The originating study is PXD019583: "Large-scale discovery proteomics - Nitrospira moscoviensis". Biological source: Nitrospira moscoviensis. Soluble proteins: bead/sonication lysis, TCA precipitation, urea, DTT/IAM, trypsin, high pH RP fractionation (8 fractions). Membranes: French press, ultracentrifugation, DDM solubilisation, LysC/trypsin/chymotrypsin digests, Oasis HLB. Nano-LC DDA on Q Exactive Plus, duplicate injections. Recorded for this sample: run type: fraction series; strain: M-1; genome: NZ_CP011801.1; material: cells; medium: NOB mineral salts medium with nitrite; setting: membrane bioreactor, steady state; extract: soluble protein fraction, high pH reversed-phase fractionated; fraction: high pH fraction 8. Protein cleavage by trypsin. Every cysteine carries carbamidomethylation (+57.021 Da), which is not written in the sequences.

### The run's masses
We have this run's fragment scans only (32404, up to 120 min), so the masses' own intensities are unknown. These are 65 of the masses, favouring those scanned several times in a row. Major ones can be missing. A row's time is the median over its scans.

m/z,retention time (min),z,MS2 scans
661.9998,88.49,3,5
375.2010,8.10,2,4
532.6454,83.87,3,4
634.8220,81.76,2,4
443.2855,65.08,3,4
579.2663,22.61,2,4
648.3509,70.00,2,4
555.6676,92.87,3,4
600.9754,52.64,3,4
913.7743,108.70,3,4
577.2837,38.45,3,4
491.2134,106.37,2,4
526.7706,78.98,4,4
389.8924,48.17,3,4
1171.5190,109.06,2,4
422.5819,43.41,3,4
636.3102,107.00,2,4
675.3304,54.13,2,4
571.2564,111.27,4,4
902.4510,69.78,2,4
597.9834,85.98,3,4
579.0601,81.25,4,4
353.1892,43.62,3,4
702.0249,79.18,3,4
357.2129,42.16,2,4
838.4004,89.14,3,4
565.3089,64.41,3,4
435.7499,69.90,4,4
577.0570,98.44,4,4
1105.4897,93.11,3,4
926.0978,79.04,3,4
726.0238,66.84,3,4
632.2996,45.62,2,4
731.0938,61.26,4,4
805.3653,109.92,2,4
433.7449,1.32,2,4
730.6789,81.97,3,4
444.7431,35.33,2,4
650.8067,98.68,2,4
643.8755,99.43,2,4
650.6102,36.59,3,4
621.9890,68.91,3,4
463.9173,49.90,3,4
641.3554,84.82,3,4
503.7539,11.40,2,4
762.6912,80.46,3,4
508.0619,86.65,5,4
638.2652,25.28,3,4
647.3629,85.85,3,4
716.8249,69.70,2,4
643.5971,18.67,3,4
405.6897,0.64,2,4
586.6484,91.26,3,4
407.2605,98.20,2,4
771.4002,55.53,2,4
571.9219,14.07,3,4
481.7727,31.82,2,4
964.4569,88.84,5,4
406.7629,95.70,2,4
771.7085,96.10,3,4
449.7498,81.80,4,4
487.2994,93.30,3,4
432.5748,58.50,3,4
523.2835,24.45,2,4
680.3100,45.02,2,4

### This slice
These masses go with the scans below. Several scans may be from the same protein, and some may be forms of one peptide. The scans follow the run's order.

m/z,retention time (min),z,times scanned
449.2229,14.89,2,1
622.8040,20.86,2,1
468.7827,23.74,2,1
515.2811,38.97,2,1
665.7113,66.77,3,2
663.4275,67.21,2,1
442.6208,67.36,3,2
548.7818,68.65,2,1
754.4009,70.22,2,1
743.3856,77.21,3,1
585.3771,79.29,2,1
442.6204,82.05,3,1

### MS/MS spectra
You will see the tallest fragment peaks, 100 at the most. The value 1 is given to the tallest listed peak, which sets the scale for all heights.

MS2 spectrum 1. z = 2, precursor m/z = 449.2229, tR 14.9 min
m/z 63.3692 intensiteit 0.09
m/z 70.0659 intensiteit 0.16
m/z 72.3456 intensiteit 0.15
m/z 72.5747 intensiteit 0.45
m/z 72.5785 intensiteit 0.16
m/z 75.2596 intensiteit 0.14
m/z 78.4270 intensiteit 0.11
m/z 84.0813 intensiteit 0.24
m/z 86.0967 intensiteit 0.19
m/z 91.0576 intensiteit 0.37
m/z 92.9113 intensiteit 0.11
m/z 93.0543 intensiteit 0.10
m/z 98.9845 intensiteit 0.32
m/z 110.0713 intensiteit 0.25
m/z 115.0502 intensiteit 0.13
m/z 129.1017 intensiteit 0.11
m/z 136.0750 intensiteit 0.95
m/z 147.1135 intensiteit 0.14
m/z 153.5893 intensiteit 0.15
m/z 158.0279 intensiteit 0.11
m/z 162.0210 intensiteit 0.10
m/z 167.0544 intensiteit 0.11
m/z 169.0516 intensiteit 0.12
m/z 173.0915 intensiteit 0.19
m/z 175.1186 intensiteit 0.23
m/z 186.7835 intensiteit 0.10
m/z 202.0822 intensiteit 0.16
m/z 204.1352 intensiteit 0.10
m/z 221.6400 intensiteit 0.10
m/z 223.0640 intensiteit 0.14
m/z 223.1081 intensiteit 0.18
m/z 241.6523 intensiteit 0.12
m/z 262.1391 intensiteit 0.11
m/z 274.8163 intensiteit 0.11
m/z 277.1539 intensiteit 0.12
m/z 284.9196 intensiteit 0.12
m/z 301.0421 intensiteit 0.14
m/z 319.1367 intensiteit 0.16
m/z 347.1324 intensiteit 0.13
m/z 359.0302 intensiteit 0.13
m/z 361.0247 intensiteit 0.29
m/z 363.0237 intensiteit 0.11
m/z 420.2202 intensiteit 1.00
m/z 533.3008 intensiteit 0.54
Annotated peaks:
m/z 420.22: y4
m/z 136.08: imm. Y
m/z 533.30: y5
m/z 175.12: y1
m/z 86.10: imm. L/I
m/z 202.08: b3
m/z 347.13: b4-H2O
m/z 115.05: b2
Peptide: GGSYLGTSR - 0.99
From: Pyrophosphate--fructose 6-phosphate 1-phosphotransferase (pfp, A0A0K2GGX4)

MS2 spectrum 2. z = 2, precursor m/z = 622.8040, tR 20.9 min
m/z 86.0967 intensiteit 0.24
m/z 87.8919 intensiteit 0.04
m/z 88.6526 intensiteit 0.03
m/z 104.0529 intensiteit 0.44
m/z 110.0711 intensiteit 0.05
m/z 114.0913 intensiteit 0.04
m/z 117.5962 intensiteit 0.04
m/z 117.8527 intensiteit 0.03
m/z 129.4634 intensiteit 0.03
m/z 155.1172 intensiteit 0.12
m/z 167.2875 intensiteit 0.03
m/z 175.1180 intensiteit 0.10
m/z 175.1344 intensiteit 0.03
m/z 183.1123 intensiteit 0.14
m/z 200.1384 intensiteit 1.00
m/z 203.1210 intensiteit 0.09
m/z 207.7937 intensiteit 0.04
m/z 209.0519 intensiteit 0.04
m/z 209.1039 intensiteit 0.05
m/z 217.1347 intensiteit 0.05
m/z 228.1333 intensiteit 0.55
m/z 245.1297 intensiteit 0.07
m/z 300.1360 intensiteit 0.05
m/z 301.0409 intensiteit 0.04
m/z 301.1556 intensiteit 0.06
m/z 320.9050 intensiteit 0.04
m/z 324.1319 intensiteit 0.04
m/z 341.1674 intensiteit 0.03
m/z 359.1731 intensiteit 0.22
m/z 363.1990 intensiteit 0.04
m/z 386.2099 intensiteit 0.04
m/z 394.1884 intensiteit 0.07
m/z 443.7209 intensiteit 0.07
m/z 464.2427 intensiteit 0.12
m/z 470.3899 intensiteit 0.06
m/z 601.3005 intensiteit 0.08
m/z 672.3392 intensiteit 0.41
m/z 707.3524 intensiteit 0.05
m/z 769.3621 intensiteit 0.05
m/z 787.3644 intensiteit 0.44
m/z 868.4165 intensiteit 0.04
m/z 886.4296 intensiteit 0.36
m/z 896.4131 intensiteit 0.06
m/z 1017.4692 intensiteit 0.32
Annotated peaks:
m/z 200.14: a2
m/z 228.13: b2
m/z 104.05: imm. M
m/z 787.36: y7
m/z 672.34: y6
m/z 886.43: y8
m/z 1017.47: y9
m/z 86.10: imm. L/I
m/z 359.17: b3
m/z 464.24: y4
m/z 175.12: y1
m/z 601.30: y5
m/z 443.72: y8++
m/z 394.19: y7++
m/z 245.13: internal LM
m/z 301.16: y5++
m/z 110.07: imm. H
m/z 769.36: y7-H2O
m/z 217.13: internal LM-CO
m/z 209.10: internal AH
m/z 363.20: y3
m/z 868.42: y8-H2O
m/z 341.17: b3-H2O
Peptide: NLMVDAHTTSR - 0.99
From: Pyrophosphate--fructose 6-phosphate 1-phosphotransferase (pfp, A0A0K2GGX4)

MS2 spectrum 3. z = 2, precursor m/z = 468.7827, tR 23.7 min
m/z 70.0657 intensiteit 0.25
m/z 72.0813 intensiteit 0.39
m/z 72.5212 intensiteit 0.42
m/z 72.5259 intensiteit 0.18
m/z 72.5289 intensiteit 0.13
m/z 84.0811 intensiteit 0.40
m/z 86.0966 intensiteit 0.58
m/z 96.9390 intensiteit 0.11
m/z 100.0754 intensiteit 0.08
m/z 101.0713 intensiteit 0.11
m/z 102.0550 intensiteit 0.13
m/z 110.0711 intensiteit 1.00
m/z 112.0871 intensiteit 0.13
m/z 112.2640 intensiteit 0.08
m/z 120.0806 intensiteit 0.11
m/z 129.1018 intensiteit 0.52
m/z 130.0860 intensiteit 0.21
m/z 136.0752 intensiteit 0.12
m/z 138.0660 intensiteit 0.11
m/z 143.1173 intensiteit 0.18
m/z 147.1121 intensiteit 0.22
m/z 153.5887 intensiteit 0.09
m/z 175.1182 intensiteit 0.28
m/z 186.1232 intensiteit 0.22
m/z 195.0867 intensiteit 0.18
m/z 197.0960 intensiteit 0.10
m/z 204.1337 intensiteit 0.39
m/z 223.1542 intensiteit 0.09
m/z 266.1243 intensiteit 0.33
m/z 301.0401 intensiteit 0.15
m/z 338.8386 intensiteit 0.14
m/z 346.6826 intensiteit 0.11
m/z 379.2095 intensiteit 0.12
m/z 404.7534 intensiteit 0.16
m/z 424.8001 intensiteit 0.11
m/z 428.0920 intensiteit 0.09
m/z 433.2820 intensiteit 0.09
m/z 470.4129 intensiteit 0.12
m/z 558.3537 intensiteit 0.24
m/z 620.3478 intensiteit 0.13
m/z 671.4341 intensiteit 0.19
Annotated peaks:
m/z 110.07: imm. H
m/z 86.10: imm. L/I
m/z 129.10: y1-H2O
m/z 84.08: imm. K-NH3
m/z 204.13: y2
m/z 266.12: b3
m/z 558.35: y6
m/z 147.11: y1
m/z 186.12: y2-H2O
m/z 130.09: y1-NH3
m/z 671.43: y7
m/z 195.09: internal GH
m/z 404.75: y8++
m/z 620.35: b7
m/z 379.21: b4
m/z 101.07: a2
Peptide: AGHLALGIGK - 0.99
From: Pyrophosphate--fructose 6-phosphate 1-phosphotransferase (pfp, A0A0K2GGX4)

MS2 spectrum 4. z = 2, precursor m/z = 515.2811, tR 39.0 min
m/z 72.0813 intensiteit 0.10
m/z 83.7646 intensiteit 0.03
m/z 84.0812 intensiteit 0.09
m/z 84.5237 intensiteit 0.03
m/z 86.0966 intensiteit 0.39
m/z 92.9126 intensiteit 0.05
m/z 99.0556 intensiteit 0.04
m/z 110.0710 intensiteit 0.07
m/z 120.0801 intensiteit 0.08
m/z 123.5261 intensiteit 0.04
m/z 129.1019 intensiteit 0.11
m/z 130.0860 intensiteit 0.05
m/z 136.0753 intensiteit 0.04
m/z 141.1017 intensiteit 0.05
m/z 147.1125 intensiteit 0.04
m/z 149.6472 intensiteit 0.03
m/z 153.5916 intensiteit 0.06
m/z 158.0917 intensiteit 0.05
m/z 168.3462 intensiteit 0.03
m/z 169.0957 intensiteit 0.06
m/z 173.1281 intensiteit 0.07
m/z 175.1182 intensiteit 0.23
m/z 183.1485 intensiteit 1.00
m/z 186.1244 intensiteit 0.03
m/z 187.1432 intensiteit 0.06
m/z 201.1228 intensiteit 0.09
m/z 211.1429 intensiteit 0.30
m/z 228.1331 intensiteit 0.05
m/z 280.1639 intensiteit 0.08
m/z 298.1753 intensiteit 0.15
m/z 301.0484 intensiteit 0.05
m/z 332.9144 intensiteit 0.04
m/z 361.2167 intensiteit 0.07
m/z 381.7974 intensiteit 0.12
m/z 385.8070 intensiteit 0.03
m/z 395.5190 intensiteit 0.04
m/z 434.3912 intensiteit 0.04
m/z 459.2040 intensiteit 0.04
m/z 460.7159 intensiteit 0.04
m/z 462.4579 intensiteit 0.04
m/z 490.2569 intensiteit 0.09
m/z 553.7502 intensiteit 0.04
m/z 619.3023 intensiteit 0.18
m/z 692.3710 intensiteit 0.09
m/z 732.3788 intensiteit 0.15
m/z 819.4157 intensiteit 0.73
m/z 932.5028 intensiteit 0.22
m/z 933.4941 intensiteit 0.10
Annotated peaks:
m/z 183.15: a2
m/z 819.42: y7
m/z 86.10: imm. L/I
m/z 211.14: b2
m/z 175.12: y1
m/z 932.50: y8
m/z 619.30: y5
m/z 298.18: b3
m/z 732.38: y6
m/z 72.08: imm. V
m/z 490.26: y4
m/z 201.12: internal LS
m/z 280.16: b3-H2O
m/z 173.13: internal LS-CO
m/z 361.22: y3
m/z 158.09: y1-NH3
m/z 459.20: internal SIEE
Peptide: PLSIEEVSR - 0.99
From: Pyrophosphate--fructose 6-phosphate 1-phosphotransferase (pfp, A0A0K2GGX4)

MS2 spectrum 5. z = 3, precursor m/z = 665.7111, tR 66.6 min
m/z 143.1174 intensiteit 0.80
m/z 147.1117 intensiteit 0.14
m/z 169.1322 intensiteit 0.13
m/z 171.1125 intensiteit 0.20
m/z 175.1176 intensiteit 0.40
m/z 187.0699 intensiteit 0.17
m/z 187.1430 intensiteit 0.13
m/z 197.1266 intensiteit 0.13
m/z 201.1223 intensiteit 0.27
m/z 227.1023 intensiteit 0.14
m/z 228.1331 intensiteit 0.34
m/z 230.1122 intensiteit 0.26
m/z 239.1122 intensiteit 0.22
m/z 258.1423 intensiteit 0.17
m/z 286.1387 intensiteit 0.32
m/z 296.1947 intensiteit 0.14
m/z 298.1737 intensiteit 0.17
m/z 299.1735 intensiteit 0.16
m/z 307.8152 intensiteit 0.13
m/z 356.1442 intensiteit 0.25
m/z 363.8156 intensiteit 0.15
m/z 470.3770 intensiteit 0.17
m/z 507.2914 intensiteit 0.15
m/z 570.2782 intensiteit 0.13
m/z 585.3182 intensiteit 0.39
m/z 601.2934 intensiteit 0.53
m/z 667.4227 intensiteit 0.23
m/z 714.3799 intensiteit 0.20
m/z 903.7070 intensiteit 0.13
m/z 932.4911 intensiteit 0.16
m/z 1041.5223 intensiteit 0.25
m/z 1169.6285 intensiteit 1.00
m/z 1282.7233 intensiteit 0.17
Annotated peaks:
m/z 1169.63: y10
m/z 143.12: a2
m/z 585.32: y10++
m/z 228.13: b3
m/z 201.12: internal TV
m/z 230.11: internal GAT
m/z 356.14: internal PEE
m/z 667.42: y6
m/z 171.11: b2
m/z 1282.72: y11
m/z 299.17: b4
m/z 227.10: internal PE
m/z 147.11: y1
m/z 169.13: internal PV-CO
m/z 197.13: internal PV
Peptide: AVGATLTVIPEEFPARPVK - 0.90
From: Pyrophosphate--fructose 6-phosphate 1-phosphotransferase (pfp, A0A0K2GGX4)

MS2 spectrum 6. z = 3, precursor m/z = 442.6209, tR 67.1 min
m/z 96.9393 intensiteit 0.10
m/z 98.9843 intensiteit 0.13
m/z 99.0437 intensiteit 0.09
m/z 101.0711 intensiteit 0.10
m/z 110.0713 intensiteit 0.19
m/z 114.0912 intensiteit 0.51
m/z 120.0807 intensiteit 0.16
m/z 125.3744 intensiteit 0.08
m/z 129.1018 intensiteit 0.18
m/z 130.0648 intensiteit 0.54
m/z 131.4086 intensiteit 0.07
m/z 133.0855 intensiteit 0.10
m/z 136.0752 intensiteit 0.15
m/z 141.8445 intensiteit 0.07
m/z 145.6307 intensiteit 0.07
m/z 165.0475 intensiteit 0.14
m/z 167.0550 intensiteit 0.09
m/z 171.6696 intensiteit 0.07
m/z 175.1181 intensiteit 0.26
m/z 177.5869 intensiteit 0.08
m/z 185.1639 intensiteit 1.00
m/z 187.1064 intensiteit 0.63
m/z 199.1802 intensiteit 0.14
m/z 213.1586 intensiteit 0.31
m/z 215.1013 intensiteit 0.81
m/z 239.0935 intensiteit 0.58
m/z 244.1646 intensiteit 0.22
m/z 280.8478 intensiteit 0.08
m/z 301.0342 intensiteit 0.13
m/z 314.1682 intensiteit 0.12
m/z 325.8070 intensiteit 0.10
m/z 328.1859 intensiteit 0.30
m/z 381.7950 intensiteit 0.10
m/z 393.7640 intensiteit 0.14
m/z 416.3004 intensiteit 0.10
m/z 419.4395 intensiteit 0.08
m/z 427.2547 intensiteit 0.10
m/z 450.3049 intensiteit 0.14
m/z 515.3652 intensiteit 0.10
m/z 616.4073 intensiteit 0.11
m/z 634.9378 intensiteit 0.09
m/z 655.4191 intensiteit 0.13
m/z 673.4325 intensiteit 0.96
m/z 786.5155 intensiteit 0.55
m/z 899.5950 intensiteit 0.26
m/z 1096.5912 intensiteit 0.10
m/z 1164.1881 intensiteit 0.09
Annotated peaks:
m/z 185.16: a2
m/z 673.43: y6
m/z 215.10: internal VD
m/z 187.11: internal VD-CO
m/z 786.52: y7
m/z 213.16: b2
m/z 328.19: b3
m/z 175.12: y1
m/z 899.60: y8
m/z 450.30: y8++
m/z 393.76: y7++
m/z 655.42: y6-H2O
m/z 314.17: internal VDV
m/z 616.41: y5
m/z 515.37: y4
m/z 427.25: b4
m/z 416.30: y3
Peptide: LVDVLLGTVIKR - 0.99
From: Pyrophosphate--fructose 6-phosphate 1-phosphotransferase (pfp, A0A0K2GGX4)

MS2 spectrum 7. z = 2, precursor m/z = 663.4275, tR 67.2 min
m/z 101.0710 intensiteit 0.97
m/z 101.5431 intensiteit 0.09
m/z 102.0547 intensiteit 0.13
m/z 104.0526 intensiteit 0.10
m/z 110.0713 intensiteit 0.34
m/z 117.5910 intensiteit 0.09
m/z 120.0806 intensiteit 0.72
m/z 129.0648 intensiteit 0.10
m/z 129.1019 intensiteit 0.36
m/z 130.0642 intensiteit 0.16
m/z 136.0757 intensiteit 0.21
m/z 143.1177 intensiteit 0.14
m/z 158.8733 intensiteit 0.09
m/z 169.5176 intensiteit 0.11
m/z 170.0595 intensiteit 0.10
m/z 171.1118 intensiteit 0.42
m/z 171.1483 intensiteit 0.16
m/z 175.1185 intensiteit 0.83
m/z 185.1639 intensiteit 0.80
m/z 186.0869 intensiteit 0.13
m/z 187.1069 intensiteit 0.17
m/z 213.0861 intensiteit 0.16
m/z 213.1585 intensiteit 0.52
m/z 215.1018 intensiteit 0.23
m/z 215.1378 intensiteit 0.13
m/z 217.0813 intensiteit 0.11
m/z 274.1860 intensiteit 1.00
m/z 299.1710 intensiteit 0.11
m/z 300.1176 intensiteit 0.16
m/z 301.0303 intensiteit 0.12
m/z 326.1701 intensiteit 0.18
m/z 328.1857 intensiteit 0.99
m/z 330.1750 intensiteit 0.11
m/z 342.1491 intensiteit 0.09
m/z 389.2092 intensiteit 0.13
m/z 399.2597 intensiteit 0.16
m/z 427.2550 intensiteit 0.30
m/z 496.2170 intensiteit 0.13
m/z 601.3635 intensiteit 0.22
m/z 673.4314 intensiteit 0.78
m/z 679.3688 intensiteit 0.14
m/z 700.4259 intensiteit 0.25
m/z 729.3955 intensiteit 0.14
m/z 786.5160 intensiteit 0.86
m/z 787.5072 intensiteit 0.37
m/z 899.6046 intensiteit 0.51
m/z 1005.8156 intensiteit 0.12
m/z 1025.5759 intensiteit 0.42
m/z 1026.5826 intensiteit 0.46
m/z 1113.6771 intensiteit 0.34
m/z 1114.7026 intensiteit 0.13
The same neutral mass as scan 6, in a different charge state and at about the same time. The peaks in common include that scan's b2, b3, b4, y1, y6, y7 and y8.
Annotated peaks:
m/z 328.19: b3
m/z 786.52: y7
m/z 175.12: y1
m/z 185.16: a2
m/z 673.43: y6
m/z 213.16: b2
m/z 899.60: y8
m/z 427.26: b4
m/z 399.26: a4
Peptide: LVDVLLGTVIKR - 0.99
From: Pyrophosphate--fructose 6-phosphate 1-phosphotransferase (pfp, A0A0K2GGX4)

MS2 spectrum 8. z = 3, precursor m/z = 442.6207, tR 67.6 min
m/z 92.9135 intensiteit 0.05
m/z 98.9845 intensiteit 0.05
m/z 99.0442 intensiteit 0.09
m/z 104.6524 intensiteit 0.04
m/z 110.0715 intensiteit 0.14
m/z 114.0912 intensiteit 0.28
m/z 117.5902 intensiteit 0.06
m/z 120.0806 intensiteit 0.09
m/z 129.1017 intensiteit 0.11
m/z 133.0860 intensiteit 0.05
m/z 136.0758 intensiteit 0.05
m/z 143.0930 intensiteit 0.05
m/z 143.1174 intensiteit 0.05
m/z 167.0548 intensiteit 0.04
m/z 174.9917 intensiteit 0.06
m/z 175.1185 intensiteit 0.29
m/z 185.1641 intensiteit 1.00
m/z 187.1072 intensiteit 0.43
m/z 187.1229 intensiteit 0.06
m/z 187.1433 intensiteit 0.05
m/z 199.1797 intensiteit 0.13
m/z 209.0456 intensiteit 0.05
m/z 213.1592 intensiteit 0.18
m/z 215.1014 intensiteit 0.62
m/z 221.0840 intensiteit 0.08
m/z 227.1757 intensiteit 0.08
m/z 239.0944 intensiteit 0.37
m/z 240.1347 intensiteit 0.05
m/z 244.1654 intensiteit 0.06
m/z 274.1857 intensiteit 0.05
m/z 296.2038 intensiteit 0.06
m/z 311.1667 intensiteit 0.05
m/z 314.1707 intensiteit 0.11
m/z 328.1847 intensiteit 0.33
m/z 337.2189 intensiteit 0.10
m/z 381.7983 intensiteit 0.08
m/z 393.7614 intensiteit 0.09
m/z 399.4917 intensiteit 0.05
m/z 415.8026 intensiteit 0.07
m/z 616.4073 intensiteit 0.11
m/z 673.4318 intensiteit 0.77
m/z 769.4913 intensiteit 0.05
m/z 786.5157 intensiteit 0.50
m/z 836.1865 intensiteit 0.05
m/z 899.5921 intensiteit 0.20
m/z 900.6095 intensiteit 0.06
The same neutral mass as scan 7, at another charge and at about the same time. Shared peaks include scan 7's b2, b3, y1, y6, y7 and y8.
Annotated peaks:
m/z 185.16: a2
m/z 673.43: y6
m/z 215.10: internal VD
m/z 786.52: y7
m/z 187.11: internal VD-CO
m/z 328.18: b3
m/z 175.12: y1
m/z 899.59: y8
m/z 213.16: b2
m/z 199.18: internal LL-CO
m/z 616.41: y5
m/z 314.17: internal VDV
m/z 337.22: y6++
m/z 393.76: y7++
m/z 227.18: internal LL
m/z 769.49: y7-NH3
Peptide: LVDVLLGTVIKR - 0.99
From: Pyrophosphate--fructose 6-phosphate 1-phosphotransferase (pfp, A0A0K2GGX4)

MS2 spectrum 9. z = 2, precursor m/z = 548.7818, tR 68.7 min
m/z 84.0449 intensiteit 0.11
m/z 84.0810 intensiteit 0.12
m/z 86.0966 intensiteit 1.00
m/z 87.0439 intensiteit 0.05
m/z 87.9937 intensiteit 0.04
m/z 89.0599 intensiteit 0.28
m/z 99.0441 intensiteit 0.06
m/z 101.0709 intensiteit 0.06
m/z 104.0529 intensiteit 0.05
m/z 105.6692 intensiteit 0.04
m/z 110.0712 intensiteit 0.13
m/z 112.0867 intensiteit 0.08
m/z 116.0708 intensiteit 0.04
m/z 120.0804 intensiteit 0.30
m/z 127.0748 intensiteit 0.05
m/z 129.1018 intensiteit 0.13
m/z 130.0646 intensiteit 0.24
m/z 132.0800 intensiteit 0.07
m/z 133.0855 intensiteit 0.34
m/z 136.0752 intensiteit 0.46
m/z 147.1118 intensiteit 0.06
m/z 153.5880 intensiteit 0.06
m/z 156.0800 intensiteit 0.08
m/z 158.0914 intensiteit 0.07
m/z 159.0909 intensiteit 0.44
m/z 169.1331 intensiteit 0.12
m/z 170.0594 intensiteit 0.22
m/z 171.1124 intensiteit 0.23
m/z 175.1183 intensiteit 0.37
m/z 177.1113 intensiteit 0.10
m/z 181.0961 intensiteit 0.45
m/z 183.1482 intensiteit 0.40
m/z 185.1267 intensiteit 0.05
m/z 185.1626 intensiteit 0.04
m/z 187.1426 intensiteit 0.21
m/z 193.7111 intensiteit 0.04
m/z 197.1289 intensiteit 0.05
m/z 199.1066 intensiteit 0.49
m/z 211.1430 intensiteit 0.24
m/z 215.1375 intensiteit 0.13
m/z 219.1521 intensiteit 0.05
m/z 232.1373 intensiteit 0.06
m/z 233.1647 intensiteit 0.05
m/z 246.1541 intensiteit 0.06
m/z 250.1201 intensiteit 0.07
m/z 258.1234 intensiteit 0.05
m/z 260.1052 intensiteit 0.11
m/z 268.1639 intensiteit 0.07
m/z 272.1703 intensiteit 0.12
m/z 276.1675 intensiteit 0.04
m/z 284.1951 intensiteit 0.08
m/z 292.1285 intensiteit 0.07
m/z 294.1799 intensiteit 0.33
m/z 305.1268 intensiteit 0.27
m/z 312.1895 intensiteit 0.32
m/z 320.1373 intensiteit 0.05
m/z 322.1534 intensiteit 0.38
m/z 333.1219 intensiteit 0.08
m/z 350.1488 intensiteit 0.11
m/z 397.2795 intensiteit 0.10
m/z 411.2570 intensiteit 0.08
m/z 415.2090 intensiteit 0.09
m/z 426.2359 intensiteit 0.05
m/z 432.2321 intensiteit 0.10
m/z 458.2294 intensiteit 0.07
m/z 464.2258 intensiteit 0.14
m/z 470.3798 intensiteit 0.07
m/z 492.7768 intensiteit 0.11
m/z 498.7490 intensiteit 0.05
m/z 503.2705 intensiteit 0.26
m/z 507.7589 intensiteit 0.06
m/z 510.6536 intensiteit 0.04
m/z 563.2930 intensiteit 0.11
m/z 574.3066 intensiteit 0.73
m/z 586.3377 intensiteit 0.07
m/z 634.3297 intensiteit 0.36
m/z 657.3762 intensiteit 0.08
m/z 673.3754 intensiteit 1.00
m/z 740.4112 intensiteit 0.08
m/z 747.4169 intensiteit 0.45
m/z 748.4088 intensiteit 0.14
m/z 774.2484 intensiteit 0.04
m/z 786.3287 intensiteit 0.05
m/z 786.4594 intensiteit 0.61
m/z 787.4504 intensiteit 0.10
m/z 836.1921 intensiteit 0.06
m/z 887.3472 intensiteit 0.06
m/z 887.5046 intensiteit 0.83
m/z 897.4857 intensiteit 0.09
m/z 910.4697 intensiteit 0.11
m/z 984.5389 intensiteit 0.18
Annotated peaks:
m/z 86.10: imm. L/I
m/z 136.08: imm. Y
m/z 747.42: y7
m/z 159.09: imm. W
m/z 322.15: a2
m/z 175.12: y1
m/z 634.33: y6
m/z 464.23: y4
m/z 563.29: y5
m/z 910.47: y8
m/z 350.15: b2
m/z 112.09: imm. R-NH3
m/z 284.20: internal LAV
m/z 158.09: y1-NH3
m/z 232.14: y2
m/z 104.05: imm. M
Peptide: WYLAVTMGR - 0.99
From: Pyrophosphate--fructose 6-phosphate 1-phosphotransferase (pfp, A0A0K2GGX4)
Likely co-fragmented peptide: LPTIVAAWAR [z=2] - b2 211.14, y2 246.15, b3 312.19, y3 432.23, y4 503.27, y5 574.31, y6 673.38, y7 786.46, y8 887.50

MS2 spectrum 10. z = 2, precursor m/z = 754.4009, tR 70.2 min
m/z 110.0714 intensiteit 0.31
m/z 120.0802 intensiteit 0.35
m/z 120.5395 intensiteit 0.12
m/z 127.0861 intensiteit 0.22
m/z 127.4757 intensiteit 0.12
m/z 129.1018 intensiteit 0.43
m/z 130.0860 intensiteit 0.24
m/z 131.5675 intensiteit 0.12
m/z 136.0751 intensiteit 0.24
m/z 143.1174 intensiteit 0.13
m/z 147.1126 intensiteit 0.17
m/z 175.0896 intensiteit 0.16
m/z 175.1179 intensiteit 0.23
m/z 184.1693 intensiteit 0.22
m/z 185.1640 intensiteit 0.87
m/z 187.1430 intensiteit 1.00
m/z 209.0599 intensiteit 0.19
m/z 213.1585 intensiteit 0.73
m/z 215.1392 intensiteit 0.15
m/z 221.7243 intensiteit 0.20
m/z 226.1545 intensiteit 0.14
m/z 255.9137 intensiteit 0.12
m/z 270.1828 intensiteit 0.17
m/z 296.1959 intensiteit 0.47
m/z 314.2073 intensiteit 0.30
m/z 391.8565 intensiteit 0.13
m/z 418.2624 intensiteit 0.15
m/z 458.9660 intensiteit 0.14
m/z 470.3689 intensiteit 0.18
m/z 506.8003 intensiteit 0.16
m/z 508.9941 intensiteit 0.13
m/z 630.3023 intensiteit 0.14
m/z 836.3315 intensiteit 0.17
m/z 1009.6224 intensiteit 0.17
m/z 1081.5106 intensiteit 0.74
Annotated peaks:
m/z 187.14: internal TI-CO
m/z 185.16: a2
m/z 1081.51: y11
m/z 213.16: b2
m/z 296.20: b3-H2O
m/z 129.10: y1-H2O
m/z 120.08: imm. F
m/z 314.21: b3
m/z 130.09: y1-NH3
m/z 147.11: y1
m/z 418.26: y4
m/z 215.14: internal TI
Peptide: LVTIGGDDTAFSALK - 0.90
From: Pyrophosphate--fructose 6-phosphate 1-phosphotransferase (pfp, A0A0K2GGX4)

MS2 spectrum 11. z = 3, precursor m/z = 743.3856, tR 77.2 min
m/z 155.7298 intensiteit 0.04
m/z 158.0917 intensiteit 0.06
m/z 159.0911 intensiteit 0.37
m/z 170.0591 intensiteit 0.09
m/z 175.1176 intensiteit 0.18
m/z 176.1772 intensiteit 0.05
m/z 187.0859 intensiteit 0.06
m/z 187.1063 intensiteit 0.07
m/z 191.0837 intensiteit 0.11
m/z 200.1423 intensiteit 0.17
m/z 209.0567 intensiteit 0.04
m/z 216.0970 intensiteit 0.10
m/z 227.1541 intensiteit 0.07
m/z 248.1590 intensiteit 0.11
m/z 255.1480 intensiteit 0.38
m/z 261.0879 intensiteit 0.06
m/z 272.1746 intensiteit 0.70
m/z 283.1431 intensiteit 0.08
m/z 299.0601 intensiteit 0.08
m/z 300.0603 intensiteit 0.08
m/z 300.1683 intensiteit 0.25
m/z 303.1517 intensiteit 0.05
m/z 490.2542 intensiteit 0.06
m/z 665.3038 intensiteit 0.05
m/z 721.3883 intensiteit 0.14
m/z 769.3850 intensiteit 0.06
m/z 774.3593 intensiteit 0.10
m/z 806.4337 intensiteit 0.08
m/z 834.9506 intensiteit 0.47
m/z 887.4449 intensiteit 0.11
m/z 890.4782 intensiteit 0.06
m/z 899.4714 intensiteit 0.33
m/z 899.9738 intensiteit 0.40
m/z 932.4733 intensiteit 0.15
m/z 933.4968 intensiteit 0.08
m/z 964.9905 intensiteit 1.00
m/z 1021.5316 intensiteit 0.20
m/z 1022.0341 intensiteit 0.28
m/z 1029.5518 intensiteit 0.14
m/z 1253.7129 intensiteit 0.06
Annotated peaks:
m/z 964.99: y18++
m/z 272.17: a2
m/z 834.95: y16++
m/z 899.97: y17++ isotope
m/z 159.09: imm. W
m/z 899.47: y17++
m/z 1022.03: y19++ isotope
m/z 300.17: b2
m/z 1021.53: y19++
m/z 175.12: y1
m/z 721.39: y13++
m/z 1029.55: y9
m/z 806.43: y15++
m/z 187.11: internal VS
m/z 261.09: internal ME
m/z 490.25: y4
m/z 158.09: y1-NH3
Peptide: WLMEGGIGQARPLSIEEVSR - 0.90
From: Pyrophosphate--fructose 6-phosphate 1-phosphotransferase (pfp, A0A0K2GGX4)

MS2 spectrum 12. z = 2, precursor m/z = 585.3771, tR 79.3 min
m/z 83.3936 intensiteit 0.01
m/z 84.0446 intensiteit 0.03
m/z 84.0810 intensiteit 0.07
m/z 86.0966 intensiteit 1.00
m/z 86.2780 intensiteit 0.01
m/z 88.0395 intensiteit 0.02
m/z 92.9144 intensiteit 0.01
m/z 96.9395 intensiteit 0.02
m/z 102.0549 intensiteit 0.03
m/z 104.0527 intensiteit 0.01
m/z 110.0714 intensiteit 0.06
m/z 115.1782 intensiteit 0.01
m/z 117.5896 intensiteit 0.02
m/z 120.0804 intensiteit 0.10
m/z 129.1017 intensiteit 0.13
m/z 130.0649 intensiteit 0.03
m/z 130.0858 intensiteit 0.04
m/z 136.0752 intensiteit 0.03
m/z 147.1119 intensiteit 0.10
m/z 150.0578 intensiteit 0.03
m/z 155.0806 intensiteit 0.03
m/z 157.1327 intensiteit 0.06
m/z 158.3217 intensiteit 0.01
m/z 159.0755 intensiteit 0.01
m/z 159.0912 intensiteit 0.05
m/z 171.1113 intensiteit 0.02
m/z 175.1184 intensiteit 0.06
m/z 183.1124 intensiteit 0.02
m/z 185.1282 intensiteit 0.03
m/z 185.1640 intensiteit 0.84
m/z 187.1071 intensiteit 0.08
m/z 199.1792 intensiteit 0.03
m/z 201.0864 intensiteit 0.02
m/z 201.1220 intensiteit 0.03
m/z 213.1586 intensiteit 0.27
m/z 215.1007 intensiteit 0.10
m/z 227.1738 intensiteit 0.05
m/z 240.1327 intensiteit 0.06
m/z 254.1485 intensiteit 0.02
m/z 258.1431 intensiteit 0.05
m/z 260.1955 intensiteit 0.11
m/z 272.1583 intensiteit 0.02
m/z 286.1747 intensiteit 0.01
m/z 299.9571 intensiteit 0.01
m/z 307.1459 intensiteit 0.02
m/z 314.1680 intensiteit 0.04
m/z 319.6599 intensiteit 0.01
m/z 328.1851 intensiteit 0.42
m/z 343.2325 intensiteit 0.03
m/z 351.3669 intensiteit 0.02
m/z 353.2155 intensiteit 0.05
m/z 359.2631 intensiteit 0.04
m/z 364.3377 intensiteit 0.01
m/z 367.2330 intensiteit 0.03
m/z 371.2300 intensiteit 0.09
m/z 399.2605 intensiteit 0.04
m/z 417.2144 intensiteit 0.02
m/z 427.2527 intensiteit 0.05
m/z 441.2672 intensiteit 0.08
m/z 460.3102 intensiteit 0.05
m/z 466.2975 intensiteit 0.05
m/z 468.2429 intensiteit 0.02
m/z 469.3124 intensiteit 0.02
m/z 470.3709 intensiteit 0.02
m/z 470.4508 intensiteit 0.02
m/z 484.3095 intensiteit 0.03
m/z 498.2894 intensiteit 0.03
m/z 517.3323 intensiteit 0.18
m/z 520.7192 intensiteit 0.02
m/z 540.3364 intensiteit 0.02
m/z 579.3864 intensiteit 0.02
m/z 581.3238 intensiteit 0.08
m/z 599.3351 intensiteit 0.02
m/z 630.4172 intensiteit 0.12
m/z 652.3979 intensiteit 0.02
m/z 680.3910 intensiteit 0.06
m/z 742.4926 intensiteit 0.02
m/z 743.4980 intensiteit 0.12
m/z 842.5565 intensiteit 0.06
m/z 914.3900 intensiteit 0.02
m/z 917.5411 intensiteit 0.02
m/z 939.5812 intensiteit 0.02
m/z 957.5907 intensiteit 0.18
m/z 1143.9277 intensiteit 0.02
Against scan 8, this peptide measures about 156.10 Da lighter. The peaks in common include that scan's b2 and b3. Shifted by that mass: scan 8's y5 to 460.31 (y4 here), y6 to 517.33 (y5 here), y7 to 630.42 (y6 here), y8 to 743.50 (y7 here).
Annotated peaks:
m/z 86.10: imm. L/I
m/z 185.16: a2
m/z 328.19: b3
m/z 213.16: b2
m/z 517.33: y5
m/z 957.59: y9
m/z 129.10: y1-H2O
m/z 630.42: y6
m/z 743.50: y7
m/z 260.20: y2
m/z 215.10: internal VD
m/z 147.11: y1
m/z 371.23: internal LGTV
m/z 441.27: internal DVLL
m/z 187.11: internal VD-CO
m/z 84.08: imm. K-NH3
m/z 240.13: internal GTV-H2O
m/z 460.31: y4
m/z 427.25: b4
m/z 258.14: internal GTV
m/z 227.17: internal LL
m/z 359.26: y3
m/z 130.09: y1-NH3
m/z 314.17: internal VDV
m/z 399.26: a4
m/z 199.18: internal LL-CO
m/z 201.12: internal TV
m/z 171.11: internal LG
m/z 254.15: internal LGT-H2O
m/z 540.34: b5
m/z 183.11: internal TV-H2O
m/z 939.58: y9-H2O
m/z 272.16: internal LGT
m/z 88.04: imm. D
m/z 159.08: internal GT
Peptide: LVDVLLGTVIK - 0.99
From: Pyrophosphate--fructose 6-phosphate 1-phosphotransferase (pfp, A0A0K2GGX4)

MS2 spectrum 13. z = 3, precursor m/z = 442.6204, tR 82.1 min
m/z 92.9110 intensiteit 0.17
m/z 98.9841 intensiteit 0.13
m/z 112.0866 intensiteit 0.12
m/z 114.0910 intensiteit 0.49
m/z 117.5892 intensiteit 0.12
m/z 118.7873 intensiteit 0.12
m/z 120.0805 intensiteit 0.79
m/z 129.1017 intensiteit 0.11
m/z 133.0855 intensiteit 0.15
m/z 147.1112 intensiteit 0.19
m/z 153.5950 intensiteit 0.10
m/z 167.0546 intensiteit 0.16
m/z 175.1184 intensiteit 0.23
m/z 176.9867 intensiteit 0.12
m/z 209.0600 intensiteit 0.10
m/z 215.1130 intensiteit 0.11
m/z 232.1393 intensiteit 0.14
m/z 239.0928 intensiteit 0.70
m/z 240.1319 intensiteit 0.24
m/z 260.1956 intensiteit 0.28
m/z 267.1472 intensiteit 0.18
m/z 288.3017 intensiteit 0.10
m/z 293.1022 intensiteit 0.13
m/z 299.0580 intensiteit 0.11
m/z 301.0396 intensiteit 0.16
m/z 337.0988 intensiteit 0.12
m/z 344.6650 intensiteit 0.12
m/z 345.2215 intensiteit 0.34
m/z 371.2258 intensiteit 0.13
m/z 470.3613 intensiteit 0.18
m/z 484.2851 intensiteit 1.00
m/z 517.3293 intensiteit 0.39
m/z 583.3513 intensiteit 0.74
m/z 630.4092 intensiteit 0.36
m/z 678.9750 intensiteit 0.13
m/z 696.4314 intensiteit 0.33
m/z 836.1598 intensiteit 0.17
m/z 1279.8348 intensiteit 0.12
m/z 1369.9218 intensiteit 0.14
Against scan 12, the neutral mass is about 156.10 Da heavier. Recurring here: scan 12's y1, y2, y5 and y6. Moved by the same mass: scan 12's b3 to 484.29 (b4 here), b4 to 583.35 (b5 here), b5 to 696.43 (b6 here).
Annotated peaks:
m/z 484.29: b4
m/z 583.35: b5
m/z 517.33: y5
m/z 630.41: y6
m/z 696.43: b6
m/z 260.20: y2
m/z 147.11: y1
m/z 371.23: internal LGTV
m/z 112.09: imm. R-NH3
m/z 129.10: y1-H2O
Peptide: RLVDVLLGTVIK - 0.99
From: Pyrophosphate--fructose 6-phosphate 1-phosphotransferase (pfp, A0A0K2GGX4)

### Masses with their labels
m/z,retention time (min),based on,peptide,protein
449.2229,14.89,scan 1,GGSYLGTSR,pfp
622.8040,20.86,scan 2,NLMVDAHTTSR,pfp
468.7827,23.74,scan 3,AGHLALGIGK,pfp
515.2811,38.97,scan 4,PLSIEEVSR,pfp
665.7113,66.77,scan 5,AVGATLTVIPEEFPARPVK,pfp
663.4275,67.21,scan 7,LVDVLLGTVIKR,pfp
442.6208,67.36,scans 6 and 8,LVDVLLGTVIKR,pfp
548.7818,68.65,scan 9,WYLAVTMGR,pfp
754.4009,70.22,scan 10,LVTIGGDDTAFSALK,pfp
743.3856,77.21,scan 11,WLMEGGIGQARPLSIEEVSR,pfp
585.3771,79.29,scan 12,LVDVLLGTVIK,pfp
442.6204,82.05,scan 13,RLVDVLLGTVIK,pfp

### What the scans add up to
- Scans 1, 2, 3, 4, 5, 6, 7, 8, 9, 10, 11, 12 and 13: 11 peptides of Pyrophosphate--fructose 6-phosphate 1-phosphotransferase (pfp, A0A0K2GGX4). These scans cover residues 47-66, 71-79, 104-118, 164-183, 185-213 and 216-228 of its 416 residues.